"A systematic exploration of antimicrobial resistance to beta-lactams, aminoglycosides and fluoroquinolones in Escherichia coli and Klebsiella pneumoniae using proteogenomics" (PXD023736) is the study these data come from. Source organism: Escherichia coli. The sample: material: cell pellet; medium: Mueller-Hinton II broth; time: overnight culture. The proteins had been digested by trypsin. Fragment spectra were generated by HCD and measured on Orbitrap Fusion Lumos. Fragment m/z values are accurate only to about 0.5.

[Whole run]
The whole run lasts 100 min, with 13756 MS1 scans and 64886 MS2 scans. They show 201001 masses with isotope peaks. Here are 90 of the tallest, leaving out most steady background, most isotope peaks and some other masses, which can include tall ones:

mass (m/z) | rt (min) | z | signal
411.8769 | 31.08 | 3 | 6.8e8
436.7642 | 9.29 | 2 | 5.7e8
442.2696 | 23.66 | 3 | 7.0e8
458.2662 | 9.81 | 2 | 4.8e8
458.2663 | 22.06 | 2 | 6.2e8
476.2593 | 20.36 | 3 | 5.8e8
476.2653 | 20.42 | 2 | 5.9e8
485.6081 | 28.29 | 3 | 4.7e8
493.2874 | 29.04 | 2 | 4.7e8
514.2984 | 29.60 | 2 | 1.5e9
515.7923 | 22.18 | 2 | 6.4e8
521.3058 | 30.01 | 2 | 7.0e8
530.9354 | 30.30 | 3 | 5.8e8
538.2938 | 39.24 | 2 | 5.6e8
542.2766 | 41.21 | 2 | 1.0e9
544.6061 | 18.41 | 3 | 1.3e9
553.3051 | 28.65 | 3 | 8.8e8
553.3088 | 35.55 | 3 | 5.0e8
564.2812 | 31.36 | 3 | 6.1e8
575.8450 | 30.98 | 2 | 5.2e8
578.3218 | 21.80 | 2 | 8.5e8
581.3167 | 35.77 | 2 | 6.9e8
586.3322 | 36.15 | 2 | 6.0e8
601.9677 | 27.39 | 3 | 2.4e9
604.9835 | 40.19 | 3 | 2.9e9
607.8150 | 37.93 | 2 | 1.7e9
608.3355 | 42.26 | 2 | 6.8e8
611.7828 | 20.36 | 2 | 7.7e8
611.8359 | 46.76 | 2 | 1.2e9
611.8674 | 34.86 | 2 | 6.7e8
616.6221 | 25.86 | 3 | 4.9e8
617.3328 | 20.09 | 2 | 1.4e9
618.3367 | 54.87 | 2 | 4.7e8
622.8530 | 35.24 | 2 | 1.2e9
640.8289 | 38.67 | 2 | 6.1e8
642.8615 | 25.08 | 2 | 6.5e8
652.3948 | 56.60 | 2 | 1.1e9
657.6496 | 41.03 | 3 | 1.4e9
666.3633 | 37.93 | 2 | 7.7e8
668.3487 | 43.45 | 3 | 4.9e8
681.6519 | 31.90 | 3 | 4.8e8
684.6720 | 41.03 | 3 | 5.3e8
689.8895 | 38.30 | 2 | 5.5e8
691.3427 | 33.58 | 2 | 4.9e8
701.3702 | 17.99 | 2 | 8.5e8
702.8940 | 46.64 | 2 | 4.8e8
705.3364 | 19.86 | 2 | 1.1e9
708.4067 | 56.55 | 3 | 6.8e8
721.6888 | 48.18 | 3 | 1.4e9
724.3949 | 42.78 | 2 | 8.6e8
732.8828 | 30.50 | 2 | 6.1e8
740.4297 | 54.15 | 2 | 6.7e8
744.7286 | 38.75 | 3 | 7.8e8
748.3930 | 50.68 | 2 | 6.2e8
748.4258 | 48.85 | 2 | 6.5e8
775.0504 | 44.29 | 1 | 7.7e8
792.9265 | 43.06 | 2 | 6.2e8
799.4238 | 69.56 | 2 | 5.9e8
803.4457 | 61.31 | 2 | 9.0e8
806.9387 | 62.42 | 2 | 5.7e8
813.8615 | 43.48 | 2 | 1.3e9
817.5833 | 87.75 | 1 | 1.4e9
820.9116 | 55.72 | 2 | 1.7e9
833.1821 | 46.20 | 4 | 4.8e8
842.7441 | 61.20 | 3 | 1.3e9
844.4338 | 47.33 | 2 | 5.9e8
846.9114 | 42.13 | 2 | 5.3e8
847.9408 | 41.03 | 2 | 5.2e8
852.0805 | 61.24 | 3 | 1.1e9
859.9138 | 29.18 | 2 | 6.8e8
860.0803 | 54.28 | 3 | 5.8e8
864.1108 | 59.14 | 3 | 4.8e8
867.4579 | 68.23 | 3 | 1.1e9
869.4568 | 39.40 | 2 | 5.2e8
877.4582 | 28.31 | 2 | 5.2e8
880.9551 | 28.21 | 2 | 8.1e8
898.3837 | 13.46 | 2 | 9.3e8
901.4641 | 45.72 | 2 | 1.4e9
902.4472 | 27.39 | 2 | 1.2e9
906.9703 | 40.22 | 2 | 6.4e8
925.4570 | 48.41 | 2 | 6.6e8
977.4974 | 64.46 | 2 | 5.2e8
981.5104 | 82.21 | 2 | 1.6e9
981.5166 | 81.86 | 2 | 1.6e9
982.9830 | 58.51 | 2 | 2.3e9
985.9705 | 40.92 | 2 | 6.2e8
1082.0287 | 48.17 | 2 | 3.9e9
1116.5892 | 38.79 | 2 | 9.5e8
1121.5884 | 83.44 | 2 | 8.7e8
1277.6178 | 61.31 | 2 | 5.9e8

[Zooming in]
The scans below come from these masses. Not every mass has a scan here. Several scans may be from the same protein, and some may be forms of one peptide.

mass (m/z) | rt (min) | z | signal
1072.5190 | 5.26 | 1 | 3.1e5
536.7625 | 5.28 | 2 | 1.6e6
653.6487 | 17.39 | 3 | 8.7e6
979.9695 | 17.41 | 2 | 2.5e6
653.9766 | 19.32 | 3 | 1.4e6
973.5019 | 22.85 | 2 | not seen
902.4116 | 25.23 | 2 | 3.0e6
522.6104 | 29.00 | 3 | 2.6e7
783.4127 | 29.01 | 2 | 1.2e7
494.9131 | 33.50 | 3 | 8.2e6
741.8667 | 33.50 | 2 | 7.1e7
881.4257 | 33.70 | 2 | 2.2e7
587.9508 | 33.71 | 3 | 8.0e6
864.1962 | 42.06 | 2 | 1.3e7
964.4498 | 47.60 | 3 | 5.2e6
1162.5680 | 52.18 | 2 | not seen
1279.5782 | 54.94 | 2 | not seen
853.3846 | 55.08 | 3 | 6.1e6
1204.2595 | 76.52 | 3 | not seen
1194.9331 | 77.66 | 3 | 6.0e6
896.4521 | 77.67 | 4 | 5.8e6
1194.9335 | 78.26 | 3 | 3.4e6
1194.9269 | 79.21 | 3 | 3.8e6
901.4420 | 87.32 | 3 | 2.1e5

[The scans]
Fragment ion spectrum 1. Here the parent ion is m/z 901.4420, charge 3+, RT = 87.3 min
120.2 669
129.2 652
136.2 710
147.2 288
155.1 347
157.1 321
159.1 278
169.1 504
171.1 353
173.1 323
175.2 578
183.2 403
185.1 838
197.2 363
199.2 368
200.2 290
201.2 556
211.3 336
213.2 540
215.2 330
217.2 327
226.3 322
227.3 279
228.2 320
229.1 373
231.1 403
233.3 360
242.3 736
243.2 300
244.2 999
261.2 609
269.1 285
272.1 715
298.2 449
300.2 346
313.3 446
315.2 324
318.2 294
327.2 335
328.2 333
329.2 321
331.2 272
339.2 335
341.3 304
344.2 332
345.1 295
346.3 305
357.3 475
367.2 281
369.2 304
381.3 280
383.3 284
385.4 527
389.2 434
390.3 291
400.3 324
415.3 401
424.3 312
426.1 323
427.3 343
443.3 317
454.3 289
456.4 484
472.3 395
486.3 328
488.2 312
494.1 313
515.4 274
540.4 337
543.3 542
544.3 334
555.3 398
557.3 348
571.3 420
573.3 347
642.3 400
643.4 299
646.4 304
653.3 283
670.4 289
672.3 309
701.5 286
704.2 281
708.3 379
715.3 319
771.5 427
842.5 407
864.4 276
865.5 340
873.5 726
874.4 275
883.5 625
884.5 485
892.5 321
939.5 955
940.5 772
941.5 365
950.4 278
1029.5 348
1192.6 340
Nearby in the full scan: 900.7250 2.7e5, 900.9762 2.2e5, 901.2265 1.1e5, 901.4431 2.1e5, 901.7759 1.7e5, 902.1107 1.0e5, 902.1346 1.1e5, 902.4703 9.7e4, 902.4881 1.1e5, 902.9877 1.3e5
Fragment assignments: 175.2 y1+, 389.2 y3+, 486.3 y4+, 1029.5 y18++, 244.2 b2+, 341.3 b3+, 771.5 b14++, 864.4 b16++, 313.3 a3+, 120.2 F immonium
Best match: DQPVGFMLLSGQHMDALFIDPDVR via the M+1 peak
Confidence: doubtful, 30%
Also possible: something unlisted (leaning, 70%)
From: Peptidyl-lysine N-acetyltransferase YjaB (yjaB, P09163), if the peptide is right

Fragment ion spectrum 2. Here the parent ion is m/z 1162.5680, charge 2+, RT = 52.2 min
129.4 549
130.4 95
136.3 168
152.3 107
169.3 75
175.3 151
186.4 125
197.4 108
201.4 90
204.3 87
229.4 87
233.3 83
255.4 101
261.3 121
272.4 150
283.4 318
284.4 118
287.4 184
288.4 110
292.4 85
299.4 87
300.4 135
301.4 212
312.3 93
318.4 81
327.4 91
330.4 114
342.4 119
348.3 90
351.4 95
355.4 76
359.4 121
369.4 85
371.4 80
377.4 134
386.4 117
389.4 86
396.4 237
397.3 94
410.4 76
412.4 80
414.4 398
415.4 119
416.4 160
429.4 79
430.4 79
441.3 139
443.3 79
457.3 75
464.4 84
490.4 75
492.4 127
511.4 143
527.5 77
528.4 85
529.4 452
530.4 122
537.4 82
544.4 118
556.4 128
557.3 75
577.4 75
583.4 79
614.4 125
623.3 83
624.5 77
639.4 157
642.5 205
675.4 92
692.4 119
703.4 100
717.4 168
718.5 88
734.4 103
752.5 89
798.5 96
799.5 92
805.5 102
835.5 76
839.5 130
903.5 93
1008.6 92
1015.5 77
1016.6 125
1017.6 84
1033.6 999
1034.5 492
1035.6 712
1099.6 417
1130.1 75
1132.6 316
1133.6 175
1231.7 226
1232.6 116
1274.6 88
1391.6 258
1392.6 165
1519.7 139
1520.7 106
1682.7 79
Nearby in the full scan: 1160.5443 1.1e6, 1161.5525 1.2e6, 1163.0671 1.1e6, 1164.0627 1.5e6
Fragment assignments: 175.3 y1+, 272.4 y2+, 359.4 y3+, 430.4 y4+, 544.4 y5+, 734.4 y6+, 835.5 y7+, 1033.6 y9+, 1132.6 y10+, 1231.7 y11+, 1391.6 y12+, 1519.7 y13+, 1682.7 y14+, 301.4 b3+, 414.4 b4+, 529.4 b5+, 642.5 b6+, 805.5 b7+, 255.4 y2-NH3+, 412.4 y4-H2O+, 527.5 y5-NH3+, 717.4 y6-NH3+, 1015.5 y9-H2O+, 1016.6 y9-NH3+, 283.4 b3-H2O+, 396.4 b4-H2O+, 511.4 b5-H2O+, 386.4 a4+, 614.4 a6+, 136.3 Y immonium, 415.4 b4+ isotope, 530.4 b5+ isotope, 718.5 y6-NH3+ isotope, 1017.6 y9-NH3+ isotope, 1034.5 y9+ isotope, 1133.6 y10+ isotope, 1232.6 y11+ isotope, 1392.6 y12+ isotope, 1520.7 y13+ isotope
Best match: DGKIDLYQC(cam)VVPTTW(kyn)NASPR
Confidence: fairly confident, 90%
From: Hydrogenase-1 large chain (hyaB, P0ACD8)

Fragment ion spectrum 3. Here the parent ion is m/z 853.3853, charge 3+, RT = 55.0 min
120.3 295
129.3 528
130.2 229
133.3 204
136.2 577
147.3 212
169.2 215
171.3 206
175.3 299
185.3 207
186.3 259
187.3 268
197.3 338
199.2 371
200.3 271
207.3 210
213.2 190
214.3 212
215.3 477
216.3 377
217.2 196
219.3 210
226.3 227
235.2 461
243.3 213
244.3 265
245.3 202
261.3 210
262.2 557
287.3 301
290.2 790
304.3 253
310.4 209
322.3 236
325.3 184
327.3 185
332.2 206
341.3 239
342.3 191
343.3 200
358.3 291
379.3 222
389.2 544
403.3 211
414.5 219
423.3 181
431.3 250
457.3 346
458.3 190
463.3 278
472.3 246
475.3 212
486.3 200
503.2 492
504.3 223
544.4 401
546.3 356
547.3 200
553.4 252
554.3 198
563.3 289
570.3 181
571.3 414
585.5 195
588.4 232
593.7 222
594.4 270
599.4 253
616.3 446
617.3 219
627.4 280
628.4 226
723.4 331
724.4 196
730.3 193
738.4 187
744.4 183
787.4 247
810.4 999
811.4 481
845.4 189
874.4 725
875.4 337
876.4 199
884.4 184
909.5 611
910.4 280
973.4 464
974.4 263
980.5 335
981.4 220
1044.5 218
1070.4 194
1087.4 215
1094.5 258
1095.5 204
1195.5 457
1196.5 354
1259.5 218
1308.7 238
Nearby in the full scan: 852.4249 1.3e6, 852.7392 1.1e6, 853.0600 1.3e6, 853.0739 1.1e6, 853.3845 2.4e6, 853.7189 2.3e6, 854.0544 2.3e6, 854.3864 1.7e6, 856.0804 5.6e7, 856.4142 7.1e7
Fragment assignments: 175.3 y1+, 322.3 y2+, 235.2 y3++, 570.3 y4+, 627.4 y5+, 787.4 y6+, 874.4 y7+, 1044.5 y9+, 1259.5 y11+, 290.2 b2+, 389.2 b3+, 503.2 b4+, 616.3 b5+, 730.3 b6+, 845.4 b7+, 1087.4 b9+, 1070.4 b9-NH3+, 262.2 a2+, 588.4 a5+, 973.4 y8+ or b8+, 120.3 F immonium, 504.3 b4+ isotope, 617.3 b5+ isotope, 875.4 y7+ isotope
Best match: C(cam)EVNINDQNVITNAVSC(cam)GTM(ox)FR
Confidence: confident, 99%
From: Hydrogenase-1 large chain (hyaB, P0ACD8)

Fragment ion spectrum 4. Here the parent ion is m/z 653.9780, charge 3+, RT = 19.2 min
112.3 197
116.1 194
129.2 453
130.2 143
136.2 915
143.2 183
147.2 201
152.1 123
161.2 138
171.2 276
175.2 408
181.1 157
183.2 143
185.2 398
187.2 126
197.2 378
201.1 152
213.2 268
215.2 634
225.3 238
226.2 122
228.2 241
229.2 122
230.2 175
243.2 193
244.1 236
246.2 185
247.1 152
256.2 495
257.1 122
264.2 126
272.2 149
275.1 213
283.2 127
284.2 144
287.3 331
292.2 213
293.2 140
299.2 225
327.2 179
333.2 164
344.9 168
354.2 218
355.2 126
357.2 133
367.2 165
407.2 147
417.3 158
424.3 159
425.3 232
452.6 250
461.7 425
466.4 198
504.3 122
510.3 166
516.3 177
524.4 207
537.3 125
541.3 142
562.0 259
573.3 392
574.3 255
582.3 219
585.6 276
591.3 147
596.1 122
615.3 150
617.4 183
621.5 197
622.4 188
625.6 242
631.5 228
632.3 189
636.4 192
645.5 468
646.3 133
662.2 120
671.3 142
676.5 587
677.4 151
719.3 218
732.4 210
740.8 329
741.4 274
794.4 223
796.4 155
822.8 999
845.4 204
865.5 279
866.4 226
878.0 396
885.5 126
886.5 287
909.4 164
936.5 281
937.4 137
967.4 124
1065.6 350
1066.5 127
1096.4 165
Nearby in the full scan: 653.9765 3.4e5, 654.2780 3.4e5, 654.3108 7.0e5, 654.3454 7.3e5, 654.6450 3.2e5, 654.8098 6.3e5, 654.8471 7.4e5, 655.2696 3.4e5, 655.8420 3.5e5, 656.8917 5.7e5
Fragment assignments: 175.2 y1+, 573.3 y5+, 287.3 y5++, 1065.6 y9+, 562.0 y10++, 676.5 y12++, 740.8 y13++, 822.8 y14++, 886.5 y15++, 161.2 a2+, 136.2 Y immonium, 1066.5 y9+ isotope
Best match: STQYETQGYTIN(deam)NAGRR
Confidence: leaning, 80%
Also possible: STQYETQGYTINN(deam)AGRR (doubtful, 15%)
From: Hydrogenase-1 large chain (hyaB, P0ACD8)

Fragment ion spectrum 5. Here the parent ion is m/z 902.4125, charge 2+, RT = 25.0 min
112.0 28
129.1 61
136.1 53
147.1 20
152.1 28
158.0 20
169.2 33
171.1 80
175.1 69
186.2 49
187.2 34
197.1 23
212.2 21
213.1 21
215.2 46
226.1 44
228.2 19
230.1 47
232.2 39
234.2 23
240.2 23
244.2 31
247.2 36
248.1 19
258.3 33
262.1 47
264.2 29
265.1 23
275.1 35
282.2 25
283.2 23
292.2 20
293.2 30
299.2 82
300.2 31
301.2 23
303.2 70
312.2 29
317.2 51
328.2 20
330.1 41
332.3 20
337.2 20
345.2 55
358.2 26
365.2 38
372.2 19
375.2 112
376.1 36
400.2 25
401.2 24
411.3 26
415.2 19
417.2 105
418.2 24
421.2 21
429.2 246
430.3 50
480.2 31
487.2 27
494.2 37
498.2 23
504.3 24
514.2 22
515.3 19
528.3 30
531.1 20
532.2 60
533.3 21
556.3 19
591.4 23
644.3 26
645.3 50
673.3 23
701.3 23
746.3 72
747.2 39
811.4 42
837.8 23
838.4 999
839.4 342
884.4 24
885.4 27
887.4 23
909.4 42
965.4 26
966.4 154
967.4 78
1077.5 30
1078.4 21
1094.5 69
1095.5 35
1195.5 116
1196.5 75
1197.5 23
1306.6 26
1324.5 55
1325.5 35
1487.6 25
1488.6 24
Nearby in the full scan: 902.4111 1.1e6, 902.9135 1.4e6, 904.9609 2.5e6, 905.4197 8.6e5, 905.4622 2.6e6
Fragment assignments: 175.1 y1+, 232.2 y2+, 303.2 y3+, 417.2 y4+, 532.2 y5+, 645.3 y6+, 746.3 y7+, 909.4 y8+, 966.4 y9+, 1094.5 y10+, 1195.5 y11+, 1324.5 y12+, 1487.6 y13+, 317.2 b3+, 480.2 b4+, 838.4 b7+, 158.0 y1-NH3+, 215.2 y2-NH3+, 400.2 y4-NH3+, 514.2 y5-H2O+, 1077.5 y10-NH3+, 1306.6 y12-H2O+, 171.1 b2-H2O+, 299.2 b3-H2O+, 136.1 Y immonium, 418.2 y4+ isotope, 533.3 y5+ isotope, 747.2 y7+ isotope, 839.4 b7+ isotope, 967.4 y9+ isotope, 1078.4 y10-NH3+ isotope, 1095.5 y10+ isotope, 1196.5 y11+ isotope, 1325.5 y12+ isotope, 1488.6 y13+ isotope
Best match: STQYETQGYTIN(deam)NAGR
Confidence: tentative, 50%
Also possible: STQYETQGYTINN(deam)AGR (tentative, 50%)
From: Hydrogenase-1 large chain (hyaB, P0ACD8)

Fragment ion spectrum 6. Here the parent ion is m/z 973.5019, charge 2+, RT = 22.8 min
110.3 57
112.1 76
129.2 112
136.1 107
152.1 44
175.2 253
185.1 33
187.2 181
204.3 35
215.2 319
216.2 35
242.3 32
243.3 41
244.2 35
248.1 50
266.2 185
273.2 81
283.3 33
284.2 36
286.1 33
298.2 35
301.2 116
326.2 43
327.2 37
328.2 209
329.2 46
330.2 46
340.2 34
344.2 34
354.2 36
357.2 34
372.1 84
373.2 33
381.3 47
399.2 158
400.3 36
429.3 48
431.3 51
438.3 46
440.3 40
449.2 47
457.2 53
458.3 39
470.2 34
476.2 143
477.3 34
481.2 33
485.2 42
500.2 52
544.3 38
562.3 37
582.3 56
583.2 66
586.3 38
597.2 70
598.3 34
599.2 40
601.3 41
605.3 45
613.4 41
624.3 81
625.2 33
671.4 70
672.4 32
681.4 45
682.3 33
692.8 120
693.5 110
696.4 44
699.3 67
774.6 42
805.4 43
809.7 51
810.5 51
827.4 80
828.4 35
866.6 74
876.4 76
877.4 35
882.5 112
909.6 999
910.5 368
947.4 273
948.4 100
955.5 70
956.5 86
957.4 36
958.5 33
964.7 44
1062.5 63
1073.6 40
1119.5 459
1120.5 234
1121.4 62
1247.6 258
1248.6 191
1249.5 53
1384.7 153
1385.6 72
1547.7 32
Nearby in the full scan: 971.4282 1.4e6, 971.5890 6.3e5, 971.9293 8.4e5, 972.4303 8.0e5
Fragment assignments: 175.2 y1+, 476.2 y4+, 605.3 y5+, 805.4 y7+, 876.4 y8+, 947.4 y9+, 1062.5 y10+, 1119.5 y11+, 1247.6 y12+, 624.3 y12++, 1384.7 y13+, 692.8 y13++, 1547.7 y14+, 215.2 b2+, 328.2 b3+, 399.2 b4+, 562.3 b5+, 699.3 b6+, 827.4 b7+, 273.2 y2-NH3+, 372.1 y3-NH3+, 381.3 b4-H2O+, 544.3 b5-H2O+, 681.4 b6-H2O+, 810.5 b7-NH3+, 187.2 a2+, 671.4 a6+, 136.1 Y immonium, 400.3 b4+ isotope, 477.3 y4+ isotope, 828.4 b7+ isotope, 877.4 y8+ isotope, 948.4 y9+ isotope, 1120.5 y11+ isotope, 1248.6 y12+ isotope, 1385.6 y13+ isotope
Best match: TLIAYHKGDAATVESVDR
Confidence: confident, 99%
From: Hydrogenase-1 large chain (hyaB, P0ACD8)

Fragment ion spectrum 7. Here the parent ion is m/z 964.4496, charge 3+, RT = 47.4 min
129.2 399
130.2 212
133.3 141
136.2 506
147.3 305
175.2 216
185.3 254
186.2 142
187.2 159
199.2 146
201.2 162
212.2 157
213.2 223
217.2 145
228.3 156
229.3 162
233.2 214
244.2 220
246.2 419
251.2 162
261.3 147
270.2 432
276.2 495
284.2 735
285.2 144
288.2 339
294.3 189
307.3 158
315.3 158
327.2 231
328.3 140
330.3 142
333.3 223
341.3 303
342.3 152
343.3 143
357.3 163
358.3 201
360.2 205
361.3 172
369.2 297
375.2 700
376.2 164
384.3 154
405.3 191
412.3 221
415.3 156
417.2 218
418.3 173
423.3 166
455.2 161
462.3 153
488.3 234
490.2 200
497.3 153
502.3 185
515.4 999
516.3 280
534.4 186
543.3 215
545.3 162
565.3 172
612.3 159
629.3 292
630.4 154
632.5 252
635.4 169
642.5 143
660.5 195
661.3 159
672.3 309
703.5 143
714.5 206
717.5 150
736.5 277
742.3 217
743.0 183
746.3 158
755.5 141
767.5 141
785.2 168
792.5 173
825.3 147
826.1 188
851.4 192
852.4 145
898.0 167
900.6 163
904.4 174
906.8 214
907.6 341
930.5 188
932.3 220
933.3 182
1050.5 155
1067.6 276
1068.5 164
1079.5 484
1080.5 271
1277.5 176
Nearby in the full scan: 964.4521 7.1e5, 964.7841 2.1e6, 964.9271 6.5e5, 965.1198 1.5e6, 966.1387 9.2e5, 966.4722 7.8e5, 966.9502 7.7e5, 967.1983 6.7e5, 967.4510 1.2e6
Fragment assignments: 147.3 y1+, 246.2 y2+, 361.3 y3+, 418.3 y4+, 515.4 y5+, 629.3 y6+, 315.3 y6++, 792.5 y7+, 1079.5 y9+, 261.3 b2+, 375.2 b3+, 490.2 b4+, 717.5 b6+, 930.5 b8+, 1067.6 b9+, 534.4 b9++, 129.2 y1-H2O+, 497.3 y5-H2O+, 612.3 y6-NH3+, 357.3 b3-H2O+, 136.2 Y immonium, 376.2 b3+ isotope, 516.3 y5+ isotope, 630.4 y6+ isotope, 1068.5 b9+ isotope, 1080.5 y9+ isotope
Best match: YPNDQVGRHPFDGITDPW(kyn)YNPGDVK
Confidence: fairly confident, 85%
Also possible: something unlisted (doubtful, 15%)
From: Hydrogenase-1 large chain (hyaB, P0ACD8)

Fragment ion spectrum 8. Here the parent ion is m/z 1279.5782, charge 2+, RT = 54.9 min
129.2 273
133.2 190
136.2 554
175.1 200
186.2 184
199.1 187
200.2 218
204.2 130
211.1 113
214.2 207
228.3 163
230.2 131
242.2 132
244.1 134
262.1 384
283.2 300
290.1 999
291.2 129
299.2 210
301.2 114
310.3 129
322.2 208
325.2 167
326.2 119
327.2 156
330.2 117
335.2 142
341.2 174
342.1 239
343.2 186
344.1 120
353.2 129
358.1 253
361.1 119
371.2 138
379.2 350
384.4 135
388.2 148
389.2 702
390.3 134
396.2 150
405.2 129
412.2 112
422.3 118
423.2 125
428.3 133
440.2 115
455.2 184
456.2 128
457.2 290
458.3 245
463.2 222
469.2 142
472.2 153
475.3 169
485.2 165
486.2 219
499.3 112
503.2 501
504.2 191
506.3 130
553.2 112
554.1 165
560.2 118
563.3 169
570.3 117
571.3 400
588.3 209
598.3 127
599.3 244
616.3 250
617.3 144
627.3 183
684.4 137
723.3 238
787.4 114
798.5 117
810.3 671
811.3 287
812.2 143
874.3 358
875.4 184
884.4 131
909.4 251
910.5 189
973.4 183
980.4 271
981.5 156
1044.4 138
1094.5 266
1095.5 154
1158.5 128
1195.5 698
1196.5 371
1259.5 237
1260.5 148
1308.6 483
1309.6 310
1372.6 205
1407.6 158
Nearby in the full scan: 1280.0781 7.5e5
The same neutral mass as scan 3, in a different charge state and at about the same time. The peaks in common include that scan's y1+, y2+, y4+, y5+, y6+, y7+, y9+ and y11+.
Fragment assignments: 175.1 y1+, 322.2 y2+, 469.2 y3+, 570.3 y4+, 627.3 y5+, 787.4 y6+, 874.3 y7+, 1044.4 y9+, 1259.5 y11+, 1372.6 y12+, 290.1 b2+, 389.2 b3+, 503.2 b4+, 616.3 b5+, 371.2 b3-H2O+, 485.2 b4-H2O+, 486.2 b4-NH3+, 598.3 b5-H2O+, 599.3 b5-NH3+, 262.1 a2+, 361.1 a3+, 475.3 a4+, 588.3 a5+, 973.4 b8+ or y8+, 1158.5 y10+ or a10+, 390.3 b3+ isotope, 504.2 b4+ isotope, 875.4 y7+ isotope, 1260.5 y11+ isotope
Best match: C(cam)EVNINDQNVITNAVSC(cam)GTM(ox)FR
Confidence: confident, 99%
From: Hydrogenase-1 large chain (hyaB, P0ACD8)

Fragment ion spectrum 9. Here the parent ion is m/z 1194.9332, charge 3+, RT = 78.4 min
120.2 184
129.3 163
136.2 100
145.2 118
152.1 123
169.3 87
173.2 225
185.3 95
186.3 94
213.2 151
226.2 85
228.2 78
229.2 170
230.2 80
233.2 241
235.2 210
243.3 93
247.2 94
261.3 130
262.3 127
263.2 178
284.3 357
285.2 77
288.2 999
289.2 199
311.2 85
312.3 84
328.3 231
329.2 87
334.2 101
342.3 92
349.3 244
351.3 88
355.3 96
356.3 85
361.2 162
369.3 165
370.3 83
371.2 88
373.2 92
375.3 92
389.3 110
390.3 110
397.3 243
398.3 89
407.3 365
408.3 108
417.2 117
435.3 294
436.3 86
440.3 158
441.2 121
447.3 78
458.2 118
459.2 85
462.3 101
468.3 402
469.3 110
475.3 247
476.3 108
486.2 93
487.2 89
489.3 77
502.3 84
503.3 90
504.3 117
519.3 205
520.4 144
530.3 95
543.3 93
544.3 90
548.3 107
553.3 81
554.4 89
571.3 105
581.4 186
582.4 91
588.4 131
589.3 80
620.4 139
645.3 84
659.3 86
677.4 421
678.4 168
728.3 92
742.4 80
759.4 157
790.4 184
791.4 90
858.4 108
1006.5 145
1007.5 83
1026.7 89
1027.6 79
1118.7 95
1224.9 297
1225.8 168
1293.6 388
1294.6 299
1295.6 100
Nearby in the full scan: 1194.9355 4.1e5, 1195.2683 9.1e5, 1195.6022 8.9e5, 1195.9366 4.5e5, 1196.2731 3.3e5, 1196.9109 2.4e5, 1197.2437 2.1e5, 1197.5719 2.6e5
Fragment assignments: 349.3 y3+, 462.3 y4+, 519.3 y5+, 620.4 y6+, 677.4 y7+, 790.4 y8+, 1006.5 y10+, 1293.6 y12+, 1026.7 y19++, 1224.9 y23++, 173.2 b2+, 288.2 b3+, 435.3 b4+, 548.3 b5+, 417.2 b4-H2O+, 530.3 b5-H2O+, 407.3 a4+, 858.4 b16++ or b8-NH3+, 120.2 F immonium, 436.3 b4+ isotope, 678.4 y7+ isotope, 791.4 y8+ isotope, 1007.5 y10+ isotope, 1294.6 y12+ isotope
Best match: TADFINNVM(ox)IPDALAIGQFNKPW(kyn)SEIGTGLSDK
Confidence: fairly confident, 85%
Also possible: something unlisted (doubtful, 15%)
From: Hydrogenase-1 large chain (hyaB, P0ACD8)

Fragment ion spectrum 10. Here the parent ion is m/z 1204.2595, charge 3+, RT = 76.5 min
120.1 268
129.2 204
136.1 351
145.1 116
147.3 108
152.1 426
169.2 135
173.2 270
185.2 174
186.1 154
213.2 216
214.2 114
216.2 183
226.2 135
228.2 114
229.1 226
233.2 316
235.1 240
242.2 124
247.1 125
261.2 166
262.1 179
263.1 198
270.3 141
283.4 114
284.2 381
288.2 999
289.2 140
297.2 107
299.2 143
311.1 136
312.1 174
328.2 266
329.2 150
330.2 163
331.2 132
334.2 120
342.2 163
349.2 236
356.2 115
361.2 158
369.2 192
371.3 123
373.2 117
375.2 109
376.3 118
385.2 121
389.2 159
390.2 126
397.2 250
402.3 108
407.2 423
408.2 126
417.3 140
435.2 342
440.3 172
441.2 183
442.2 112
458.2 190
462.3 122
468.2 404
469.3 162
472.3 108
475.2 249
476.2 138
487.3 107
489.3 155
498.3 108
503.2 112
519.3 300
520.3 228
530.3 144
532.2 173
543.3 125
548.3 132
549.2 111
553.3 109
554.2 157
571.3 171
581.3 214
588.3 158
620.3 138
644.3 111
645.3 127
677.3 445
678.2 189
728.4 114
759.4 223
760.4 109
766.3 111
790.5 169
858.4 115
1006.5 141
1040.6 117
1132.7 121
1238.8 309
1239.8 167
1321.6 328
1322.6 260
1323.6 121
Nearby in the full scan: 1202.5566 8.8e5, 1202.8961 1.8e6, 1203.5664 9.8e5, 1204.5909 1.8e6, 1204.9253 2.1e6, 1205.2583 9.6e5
Against scan 9, this peptide measures about 27.98 Da heavier. Shared peaks include that scan's b5+, y3+, y4+, y5+, y6+, y7+, y8+ and y10+. Shifted by that mass, divided by the ion's charge: scan 9's y12+ to 1321.6, y19++ to 1040.6, y23++ to 1238.8.
Fragment assignments: 147.3 y1+, 262.1 y2+, 349.2 y3+, 462.3 y4+, 519.3 y5+, 620.3 y6+, 677.3 y7+, 790.5 y8+, 1006.5 y10+, 1321.6 y12+, 1040.6 y19++, 1132.7 y21++, 1238.8 y23++, 173.2 b2+, 288.2 b3+, 435.2 b4+, 548.3 b5+, 129.2 y1-H2O+, 530.3 b5-H2O+, 644.3 b6-H2O+, 645.3 b6-NH3+, 759.4 b7-NH3+, 145.1 a2+, 407.2 a4+, 858.4 b16++ or b8-NH3+, 120.1 F immonium, 678.2 y7+ isotope, 760.4 b7-NH3+ isotope, 1322.6 y12+ isotope
Best match: TADFINNVM(ox)IPDALAIGQFNKPW(diox)SEIGTGLSDK
Confidence: fairly confident, 85%
Also possible: something unlisted (doubtful, 15%)
From: Hydrogenase-1 large chain (hyaB, P0ACD8)

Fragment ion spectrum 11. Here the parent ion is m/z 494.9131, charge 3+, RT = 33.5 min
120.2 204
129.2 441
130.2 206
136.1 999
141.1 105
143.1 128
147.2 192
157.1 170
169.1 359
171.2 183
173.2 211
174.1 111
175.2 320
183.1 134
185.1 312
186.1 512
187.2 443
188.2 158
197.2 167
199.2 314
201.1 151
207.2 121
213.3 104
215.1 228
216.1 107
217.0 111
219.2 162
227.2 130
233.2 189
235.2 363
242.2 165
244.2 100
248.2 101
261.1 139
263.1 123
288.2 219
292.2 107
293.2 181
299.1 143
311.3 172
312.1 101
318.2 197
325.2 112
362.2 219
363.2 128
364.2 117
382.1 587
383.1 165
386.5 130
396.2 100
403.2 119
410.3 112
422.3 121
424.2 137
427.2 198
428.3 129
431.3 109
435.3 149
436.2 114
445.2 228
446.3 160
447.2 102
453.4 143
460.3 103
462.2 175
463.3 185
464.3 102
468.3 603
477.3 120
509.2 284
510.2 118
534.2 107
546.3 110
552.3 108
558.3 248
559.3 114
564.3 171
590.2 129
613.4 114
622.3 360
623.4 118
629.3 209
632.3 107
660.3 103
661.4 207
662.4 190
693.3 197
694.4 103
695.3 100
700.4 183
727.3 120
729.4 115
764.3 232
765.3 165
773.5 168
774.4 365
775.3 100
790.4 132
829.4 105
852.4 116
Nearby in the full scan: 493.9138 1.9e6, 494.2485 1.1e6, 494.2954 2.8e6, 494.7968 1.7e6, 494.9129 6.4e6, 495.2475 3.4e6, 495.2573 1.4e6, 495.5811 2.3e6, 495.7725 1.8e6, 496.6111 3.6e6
Fragment assignments: 147.2 y1+, 248.2 y2+, 362.2 y3+, 509.2 y4+, 622.3 y5+, 693.3 y6+, 764.3 y7+, 564.3 y10++, 186.1 b2+, 299.1 b3+, 427.2 b5+, 590.2 b6+, 790.4 b8+, 431.3 b9++, 129.2 y1-H2O+, 169.1 b2-NH3+, 410.3 b5-NH3+, 136.1 Y immonium, 510.2 y4+ isotope, 623.4 y5+ isotope, 694.4 y6+ isotope
Best match: GQIGAYEAALM(ox)NTK
Confidence: confident, 99%
From: Hydrogenase-1 large chain (hyaB, P0ACD8)

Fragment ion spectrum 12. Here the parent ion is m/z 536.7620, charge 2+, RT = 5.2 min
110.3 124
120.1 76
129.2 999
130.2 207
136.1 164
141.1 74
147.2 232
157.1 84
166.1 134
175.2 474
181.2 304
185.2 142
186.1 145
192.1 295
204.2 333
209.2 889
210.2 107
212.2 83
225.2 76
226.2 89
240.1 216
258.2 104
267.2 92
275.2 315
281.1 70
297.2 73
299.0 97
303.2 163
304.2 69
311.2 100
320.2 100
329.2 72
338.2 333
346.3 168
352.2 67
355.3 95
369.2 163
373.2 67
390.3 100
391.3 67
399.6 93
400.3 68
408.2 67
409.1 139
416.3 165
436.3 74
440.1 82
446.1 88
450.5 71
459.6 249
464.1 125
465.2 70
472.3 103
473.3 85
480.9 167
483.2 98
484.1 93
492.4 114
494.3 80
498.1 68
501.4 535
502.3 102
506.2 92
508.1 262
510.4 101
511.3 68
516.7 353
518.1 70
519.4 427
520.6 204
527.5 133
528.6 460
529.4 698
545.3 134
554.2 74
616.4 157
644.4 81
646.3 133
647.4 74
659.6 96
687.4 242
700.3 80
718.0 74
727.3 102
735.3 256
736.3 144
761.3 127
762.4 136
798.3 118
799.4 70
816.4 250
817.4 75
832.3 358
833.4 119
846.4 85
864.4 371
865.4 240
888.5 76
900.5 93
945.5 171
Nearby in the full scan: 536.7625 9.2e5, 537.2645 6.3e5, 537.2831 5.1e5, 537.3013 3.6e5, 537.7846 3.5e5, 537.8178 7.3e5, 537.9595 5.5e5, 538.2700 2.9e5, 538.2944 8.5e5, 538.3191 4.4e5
Fragment assignments: 147.2 y1+, 204.2 y2+, 275.2 y3+, 346.3 y4+, 735.3 y7+, 864.4 y8+, 501.4 y9++, 209.2 b2+, 338.2 b3+, 409.1 b4+, 727.3 b6+, 798.3 b7+, 129.2 y1-H2O+, 258.2 y3-NH3+, 329.2 y4-NH3+, 320.2 b3-H2O+, 181.2 a2+, 736.3 y7+ isotope, 799.4 b7+ isotope, 865.4 y8+ isotope
Best match: AHEAQW(kyn)AAGK
Confidence: fairly confident, 90%
From: Hydrogenase-1 large chain (hyaB, P0ACD8)

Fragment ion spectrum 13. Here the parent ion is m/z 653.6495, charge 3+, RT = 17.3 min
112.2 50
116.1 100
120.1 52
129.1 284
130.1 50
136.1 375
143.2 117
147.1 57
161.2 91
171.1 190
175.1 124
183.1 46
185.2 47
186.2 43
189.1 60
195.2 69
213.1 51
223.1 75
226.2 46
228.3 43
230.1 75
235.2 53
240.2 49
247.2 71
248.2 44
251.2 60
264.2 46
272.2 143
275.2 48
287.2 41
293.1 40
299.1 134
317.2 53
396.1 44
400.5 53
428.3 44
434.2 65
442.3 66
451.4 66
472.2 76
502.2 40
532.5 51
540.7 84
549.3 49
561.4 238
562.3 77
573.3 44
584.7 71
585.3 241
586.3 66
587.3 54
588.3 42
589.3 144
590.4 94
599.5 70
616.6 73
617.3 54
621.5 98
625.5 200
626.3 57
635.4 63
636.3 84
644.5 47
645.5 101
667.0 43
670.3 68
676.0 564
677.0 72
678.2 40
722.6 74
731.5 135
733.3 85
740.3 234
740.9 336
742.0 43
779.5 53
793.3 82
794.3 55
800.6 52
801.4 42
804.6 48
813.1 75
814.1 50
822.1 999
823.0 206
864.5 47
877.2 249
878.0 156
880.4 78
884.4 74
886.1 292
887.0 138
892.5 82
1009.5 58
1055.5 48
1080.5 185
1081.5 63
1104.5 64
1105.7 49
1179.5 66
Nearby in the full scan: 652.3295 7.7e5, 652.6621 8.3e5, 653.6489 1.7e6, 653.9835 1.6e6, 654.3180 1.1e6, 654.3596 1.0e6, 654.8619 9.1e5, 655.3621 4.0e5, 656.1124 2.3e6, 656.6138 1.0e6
Fragment assignments: 175.1 y1+, 573.3 y5+, 800.6 y7+, 561.4 y10++, 625.5 y11++, 676.0 y12++, 740.3 y13++, 822.1 y14++, 886.1 y15++, 189.1 b2+, 317.2 b3+, 731.5 y13-H2O++, 171.1 b2-H2O+, 299.1 b3-H2O+, 161.2 a2+, 136.1 Y immonium
Best match: STQYETQGYTINNAGRR
Confidence: confident, 99%
From: Hydrogenase-1 large chain (hyaB, P0ACD8)

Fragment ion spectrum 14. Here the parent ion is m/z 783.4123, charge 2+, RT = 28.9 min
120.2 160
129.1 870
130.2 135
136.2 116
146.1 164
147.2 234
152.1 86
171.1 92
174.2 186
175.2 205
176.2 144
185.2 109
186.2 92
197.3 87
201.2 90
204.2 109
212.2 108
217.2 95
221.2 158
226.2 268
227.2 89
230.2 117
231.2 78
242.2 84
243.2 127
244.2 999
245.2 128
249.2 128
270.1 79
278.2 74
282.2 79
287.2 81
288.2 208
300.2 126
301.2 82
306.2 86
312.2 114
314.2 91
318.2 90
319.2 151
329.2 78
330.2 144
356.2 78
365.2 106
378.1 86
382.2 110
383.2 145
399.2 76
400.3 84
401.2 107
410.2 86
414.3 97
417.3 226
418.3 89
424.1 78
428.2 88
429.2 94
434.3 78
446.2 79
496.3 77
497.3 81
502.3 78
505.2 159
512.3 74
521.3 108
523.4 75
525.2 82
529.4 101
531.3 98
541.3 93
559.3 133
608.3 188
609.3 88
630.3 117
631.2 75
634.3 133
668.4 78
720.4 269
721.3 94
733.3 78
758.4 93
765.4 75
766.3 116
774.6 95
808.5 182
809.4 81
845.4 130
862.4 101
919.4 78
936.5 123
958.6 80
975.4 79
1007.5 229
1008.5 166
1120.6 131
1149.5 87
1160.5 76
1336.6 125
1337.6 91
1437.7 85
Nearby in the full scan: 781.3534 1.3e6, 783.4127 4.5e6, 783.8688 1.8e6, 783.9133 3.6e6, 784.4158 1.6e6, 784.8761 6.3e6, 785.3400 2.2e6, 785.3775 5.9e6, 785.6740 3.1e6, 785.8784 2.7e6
Fragment assignments: 147.2 y1+, 244.2 y2+, 434.3 y3+, 521.3 y4+, 608.3 y5+, 808.5 y7+, 936.5 y8+, 1007.5 y9+, 1120.6 y10+, 1336.6 y12+, 1437.7 y13+, 230.2 b2+, 446.2 b4+, 559.3 b5+, 630.3 b6+, 758.4 b7+, 845.4 b8+, 958.6 b9+, 523.4 b10++, 129.1 y1-H2O+, 226.2 y2-H2O+, 417.3 y3-NH3+, 919.4 y8-NH3+, 212.2 b2-H2O+, 300.2 b3-NH3+, 428.2 b4-H2O+, 429.2 b4-NH3+, 541.3 b5-H2O+, 531.3 a5+, 774.6 prec-H2O++, 609.3 y5+ isotope, 809.4 y7+ isotope, 1008.5 y9+ isotope, 1337.6 y12+ isotope
Best match: KTSELAQSLSSW(kyn)PK
Confidence: fairly confident, 90%
From: Hydrogenase-1 large chain (hyaB, P0ACD8)

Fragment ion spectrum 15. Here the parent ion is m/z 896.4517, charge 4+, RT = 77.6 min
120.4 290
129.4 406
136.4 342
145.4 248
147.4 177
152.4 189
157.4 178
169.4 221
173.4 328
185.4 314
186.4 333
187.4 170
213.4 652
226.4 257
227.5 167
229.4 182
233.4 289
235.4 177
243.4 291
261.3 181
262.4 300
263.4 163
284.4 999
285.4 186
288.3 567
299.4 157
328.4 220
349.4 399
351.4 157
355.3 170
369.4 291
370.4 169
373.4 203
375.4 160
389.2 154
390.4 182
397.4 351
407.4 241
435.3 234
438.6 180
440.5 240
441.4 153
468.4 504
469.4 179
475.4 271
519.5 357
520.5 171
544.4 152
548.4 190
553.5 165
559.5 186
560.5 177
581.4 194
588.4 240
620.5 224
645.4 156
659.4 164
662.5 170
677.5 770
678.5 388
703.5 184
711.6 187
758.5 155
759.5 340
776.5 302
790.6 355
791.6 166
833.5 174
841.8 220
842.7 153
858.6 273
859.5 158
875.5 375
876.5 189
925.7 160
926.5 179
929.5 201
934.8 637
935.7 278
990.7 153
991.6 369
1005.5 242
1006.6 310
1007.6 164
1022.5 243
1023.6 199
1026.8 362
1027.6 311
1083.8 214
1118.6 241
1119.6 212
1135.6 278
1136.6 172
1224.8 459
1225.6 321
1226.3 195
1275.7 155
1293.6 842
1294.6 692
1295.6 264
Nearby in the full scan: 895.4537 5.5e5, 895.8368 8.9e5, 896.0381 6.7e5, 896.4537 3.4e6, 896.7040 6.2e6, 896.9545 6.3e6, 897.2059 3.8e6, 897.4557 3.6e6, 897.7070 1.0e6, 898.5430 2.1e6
The same neutral mass as scan 9, at another charge. Recurring here: that scan's y5+, y6+, y7+, y8+, y10+, y12+, y19++ and y23++.
Fragment assignments: 147.4 y1+, 262.4 y2+, 349.4 y3+, 519.5 y5+, 620.5 y6+, 677.5 y7+, 790.6 y8+, 1006.6 y10+, 1293.6 y12+, 711.6 y13++, 934.8 y17++, 1026.8 y19++, 1224.8 y23++, 173.4 b2+, 288.3 b3+, 435.3 b4+, 548.4 b5+, 662.5 b6+, 776.5 b7+, 875.5 b8+, 1022.5 b9+, 1135.6 b10+, 129.4 y1-H2O+, 645.4 b6-NH3+, 758.5 b7-H2O+, 1005.5 b9-NH3+, 858.6 b16++ or b8-NH3+, 1118.6 b10-NH3+ or y21++, 120.4 F immonium, 678.5 y7+ isotope, 791.6 y8+ isotope, 876.5 b8+ isotope, 1007.6 y10+ isotope, 1023.6 b9+ isotope, 1136.6 b10+ isotope, 1294.6 y12+ isotope
Best match: TADFINNVM(ox)IPDALAIGQFNKPW(kyn)SEIGTGLSDK
Confidence: fairly confident, 85%
Also possible: something unlisted (doubtful, 15%)
From: Hydrogenase-1 large chain (hyaB, P0ACD8)

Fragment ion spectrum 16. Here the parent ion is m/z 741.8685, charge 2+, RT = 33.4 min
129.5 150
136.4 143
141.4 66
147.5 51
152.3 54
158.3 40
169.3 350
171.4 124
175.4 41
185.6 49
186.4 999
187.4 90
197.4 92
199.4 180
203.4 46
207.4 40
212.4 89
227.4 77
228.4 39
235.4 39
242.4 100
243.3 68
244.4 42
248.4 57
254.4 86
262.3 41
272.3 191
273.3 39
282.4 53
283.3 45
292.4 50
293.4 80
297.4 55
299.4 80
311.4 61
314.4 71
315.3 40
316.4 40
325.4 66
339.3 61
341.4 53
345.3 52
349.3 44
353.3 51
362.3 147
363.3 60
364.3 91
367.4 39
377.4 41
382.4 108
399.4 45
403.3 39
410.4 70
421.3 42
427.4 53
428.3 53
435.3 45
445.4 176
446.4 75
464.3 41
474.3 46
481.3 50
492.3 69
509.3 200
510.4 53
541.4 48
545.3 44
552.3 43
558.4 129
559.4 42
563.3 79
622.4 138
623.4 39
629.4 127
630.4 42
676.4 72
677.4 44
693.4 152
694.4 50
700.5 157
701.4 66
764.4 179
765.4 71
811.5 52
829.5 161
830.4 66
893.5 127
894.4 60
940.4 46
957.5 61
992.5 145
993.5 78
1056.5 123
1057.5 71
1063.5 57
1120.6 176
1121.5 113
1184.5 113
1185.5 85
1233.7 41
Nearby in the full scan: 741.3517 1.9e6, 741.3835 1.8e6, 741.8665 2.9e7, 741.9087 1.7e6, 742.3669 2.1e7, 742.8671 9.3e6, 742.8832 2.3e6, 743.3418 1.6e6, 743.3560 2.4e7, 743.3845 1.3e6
The same neutral mass as scan 11, at another charge and at about the same time. Shared peaks include that scan's b2+, b3+, b5+, y3+, y4+, y5+, y6+ and y7+.
Fragment assignments: 362.3 y3+, 509.3 y4+, 622.4 y5+, 693.4 y6+, 764.4 y7+, 893.5 y8+, 1056.5 y9+, 1184.5 y11+, 186.4 b2+, 299.4 b3+, 427.4 b5+, 345.3 y3-NH3+, 492.3 y4-NH3+, 676.4 y6-NH3+, 410.4 b5-NH3+, 957.5 b10-NH3+, 399.4 a5+, 510.4 y4+ isotope, 623.4 y5+ isotope, 694.4 y6+ isotope, 765.4 y7+ isotope, 894.4 y8+ isotope, 1057.5 y9+ isotope, 1185.5 y11+ isotope
Best match: GQIGAYEAALM(ox)NTK
Confidence: confident, 99%
From: Hydrogenase-1 large chain (hyaB, P0ACD8)

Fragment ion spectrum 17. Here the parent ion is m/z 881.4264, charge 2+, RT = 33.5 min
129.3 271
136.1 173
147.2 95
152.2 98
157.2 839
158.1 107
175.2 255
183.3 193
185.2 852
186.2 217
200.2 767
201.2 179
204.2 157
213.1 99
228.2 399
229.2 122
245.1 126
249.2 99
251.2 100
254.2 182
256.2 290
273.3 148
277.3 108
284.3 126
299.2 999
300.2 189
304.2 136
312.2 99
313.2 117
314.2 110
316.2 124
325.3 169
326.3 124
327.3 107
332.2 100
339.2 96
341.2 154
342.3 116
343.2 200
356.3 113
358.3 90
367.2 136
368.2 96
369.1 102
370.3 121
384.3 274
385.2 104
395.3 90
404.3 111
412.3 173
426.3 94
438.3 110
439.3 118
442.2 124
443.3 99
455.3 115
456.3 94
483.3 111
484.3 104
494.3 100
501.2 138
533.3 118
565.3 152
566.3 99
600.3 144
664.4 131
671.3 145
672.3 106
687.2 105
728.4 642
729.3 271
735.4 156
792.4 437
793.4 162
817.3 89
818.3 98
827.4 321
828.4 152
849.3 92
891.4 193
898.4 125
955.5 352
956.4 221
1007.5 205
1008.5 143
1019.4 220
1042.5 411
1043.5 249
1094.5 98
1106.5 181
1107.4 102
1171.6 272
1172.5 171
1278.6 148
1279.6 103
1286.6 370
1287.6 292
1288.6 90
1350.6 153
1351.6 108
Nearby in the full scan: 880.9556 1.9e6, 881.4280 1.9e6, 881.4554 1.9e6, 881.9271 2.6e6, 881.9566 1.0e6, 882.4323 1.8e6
Fragment assignments: 175.2 y1+, 304.2 y2+, 565.3 y4+, 664.4 y5+, 735.4 y6+, 792.4 y7+, 891.4 y8+, 1019.4 y10+, 1106.5 y11+, 1350.6 y13+, 185.2 b2+, 299.2 b3+, 412.3 b4+, 395.3 b4-NH3+, 157.2 a2+, 384.3 a4+, 793.4 y7+ isotope, 1107.4 y11+ isotope, 1351.6 y13+ isotope
Best match: AINIDESGAVGAVNM(ox)ER
Confidence: confident, 99%
From: Hydrogenase-1 large chain (hyaB, P0ACD8)

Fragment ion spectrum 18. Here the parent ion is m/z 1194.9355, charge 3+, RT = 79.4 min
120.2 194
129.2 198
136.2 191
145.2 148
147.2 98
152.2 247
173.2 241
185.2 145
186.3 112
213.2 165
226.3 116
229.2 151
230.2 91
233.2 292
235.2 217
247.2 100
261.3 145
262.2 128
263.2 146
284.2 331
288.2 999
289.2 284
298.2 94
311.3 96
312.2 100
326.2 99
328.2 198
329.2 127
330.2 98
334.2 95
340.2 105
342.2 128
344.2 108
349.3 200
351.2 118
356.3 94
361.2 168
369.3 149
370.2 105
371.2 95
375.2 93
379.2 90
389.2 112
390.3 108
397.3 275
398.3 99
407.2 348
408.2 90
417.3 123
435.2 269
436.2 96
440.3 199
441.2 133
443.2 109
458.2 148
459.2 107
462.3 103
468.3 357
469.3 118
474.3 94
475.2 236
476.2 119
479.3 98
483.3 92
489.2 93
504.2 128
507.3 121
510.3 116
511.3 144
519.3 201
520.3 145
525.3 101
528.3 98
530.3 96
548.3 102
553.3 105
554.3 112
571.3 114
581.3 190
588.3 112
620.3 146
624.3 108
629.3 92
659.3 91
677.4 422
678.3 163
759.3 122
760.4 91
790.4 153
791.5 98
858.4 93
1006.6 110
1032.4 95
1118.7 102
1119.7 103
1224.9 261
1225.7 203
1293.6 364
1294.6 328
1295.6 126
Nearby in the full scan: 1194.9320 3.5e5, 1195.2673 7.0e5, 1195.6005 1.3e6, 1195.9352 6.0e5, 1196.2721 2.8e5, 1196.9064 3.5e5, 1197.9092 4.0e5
Same precursor as scan 9. Shared peaks include scan 9's y4+, y5+, y6+, y7+, y8+, y10+, y12+ and y23++.
Fragment assignments: 147.2 y1+, 262.2 y2+, 349.3 y3+, 462.3 y4+, 519.3 y5+, 620.3 y6+, 677.4 y7+, 790.4 y8+, 1006.6 y10+, 1293.6 y12+, 1118.7 y21++, 1224.9 y23++, 173.2 b2+, 288.2 b3+, 435.2 b4+, 548.3 b5+, 659.3 y7-H2O+, 417.3 b4-H2O+, 530.3 b5-H2O+, 759.3 b7-NH3+, 407.2 a4+, 120.2 F immonium, 436.2 b4+ isotope, 678.3 y7+ isotope, 791.5 y8+ isotope, 1294.6 y12+ isotope
Best match: TADFINNVM(ox)IPDALAIGQFNKPW(kyn)SEIGTGLSDK
Confidence: fairly confident, 85%
Also possible: something unlisted (doubtful, 15%)
From: Hydrogenase-1 large chain (hyaB, P0ACD8)

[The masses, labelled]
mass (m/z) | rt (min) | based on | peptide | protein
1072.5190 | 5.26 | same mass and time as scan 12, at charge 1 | AHEAQW(kyn)AAGK | hyaB
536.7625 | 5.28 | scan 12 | AHEAQW(kyn)AAGK | hyaB
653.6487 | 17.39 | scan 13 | STQYETQGYTINNAGRR | hyaB
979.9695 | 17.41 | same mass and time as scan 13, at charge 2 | STQYETQGYTINNAGRR | hyaB
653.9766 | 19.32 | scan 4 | STQYETQGYTIN(deam)NAGRR (site uncertain) | hyaB
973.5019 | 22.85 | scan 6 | TLIAYHKGDAATVESVDR | hyaB
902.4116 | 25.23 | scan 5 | STQYETQGYTIN(deam)NAGR (site uncertain) | hyaB
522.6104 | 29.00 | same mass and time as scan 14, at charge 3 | KTSELAQSLSSW(kyn)PK | hyaB
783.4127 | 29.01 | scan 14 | KTSELAQSLSSW(kyn)PK | hyaB
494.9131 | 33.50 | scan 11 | GQIGAYEAALM(ox)NTK | hyaB
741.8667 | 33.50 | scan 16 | GQIGAYEAALM(ox)NTK | hyaB
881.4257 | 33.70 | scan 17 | AINIDESGAVGAVNM(ox)ER | hyaB
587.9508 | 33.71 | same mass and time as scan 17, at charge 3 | AINIDESGAVGAVNM(ox)ER | hyaB
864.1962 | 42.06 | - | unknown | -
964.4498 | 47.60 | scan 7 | YPNDQVGRHPFDGITDPW(kyn)YNPGDVK | hyaB
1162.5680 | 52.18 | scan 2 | DGKIDLYQC(cam)VVPTTW(kyn)NASPR | hyaB
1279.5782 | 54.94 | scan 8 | C(cam)EVNINDQNVITNAVSC(cam)GTM(ox)FR | hyaB
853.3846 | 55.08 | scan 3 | C(cam)EVNINDQNVITNAVSC(cam)GTM(ox)FR | hyaB
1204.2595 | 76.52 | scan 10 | TADFINNVM(ox)IPDALAIGQFNKPW(diox)SEIGTGLSDK | hyaB
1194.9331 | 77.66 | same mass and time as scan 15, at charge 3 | TADFINNVM(ox)IPDALAIGQFNKPW(kyn)SEIGTGLSDK | hyaB
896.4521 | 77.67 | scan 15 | TADFINNVM(ox)IPDALAIGQFNKPW(kyn)SEIGTGLSDK | hyaB
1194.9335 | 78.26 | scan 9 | TADFINNVM(ox)IPDALAIGQFNKPW(kyn)SEIGTGLSDK | hyaB
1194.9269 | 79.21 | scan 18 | TADFINNVM(ox)IPDALAIGQFNKPW(kyn)SEIGTGLSDK | hyaB
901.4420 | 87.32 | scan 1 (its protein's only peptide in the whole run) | DQPVGFMLLSGQHMDALFIDPDVR via the M+1 peak (only a guess) | yjaB, if the peptide is right (rests on one peptide)

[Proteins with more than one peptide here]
- Scans 2, 3, 4, 5, 6, 7, 8, 9, 10, 11, 12, 13, 14, 15, 16, 17 and 18: 11 peptides of Hydrogenase-1 large chain (hyaB, P0ACD8). These scans cover residues 2-18, 33-54, 144-157, 240-256, 267-299, 356-380, 416-433, 456-465, 520-539 and 543-556 of its 597 residues.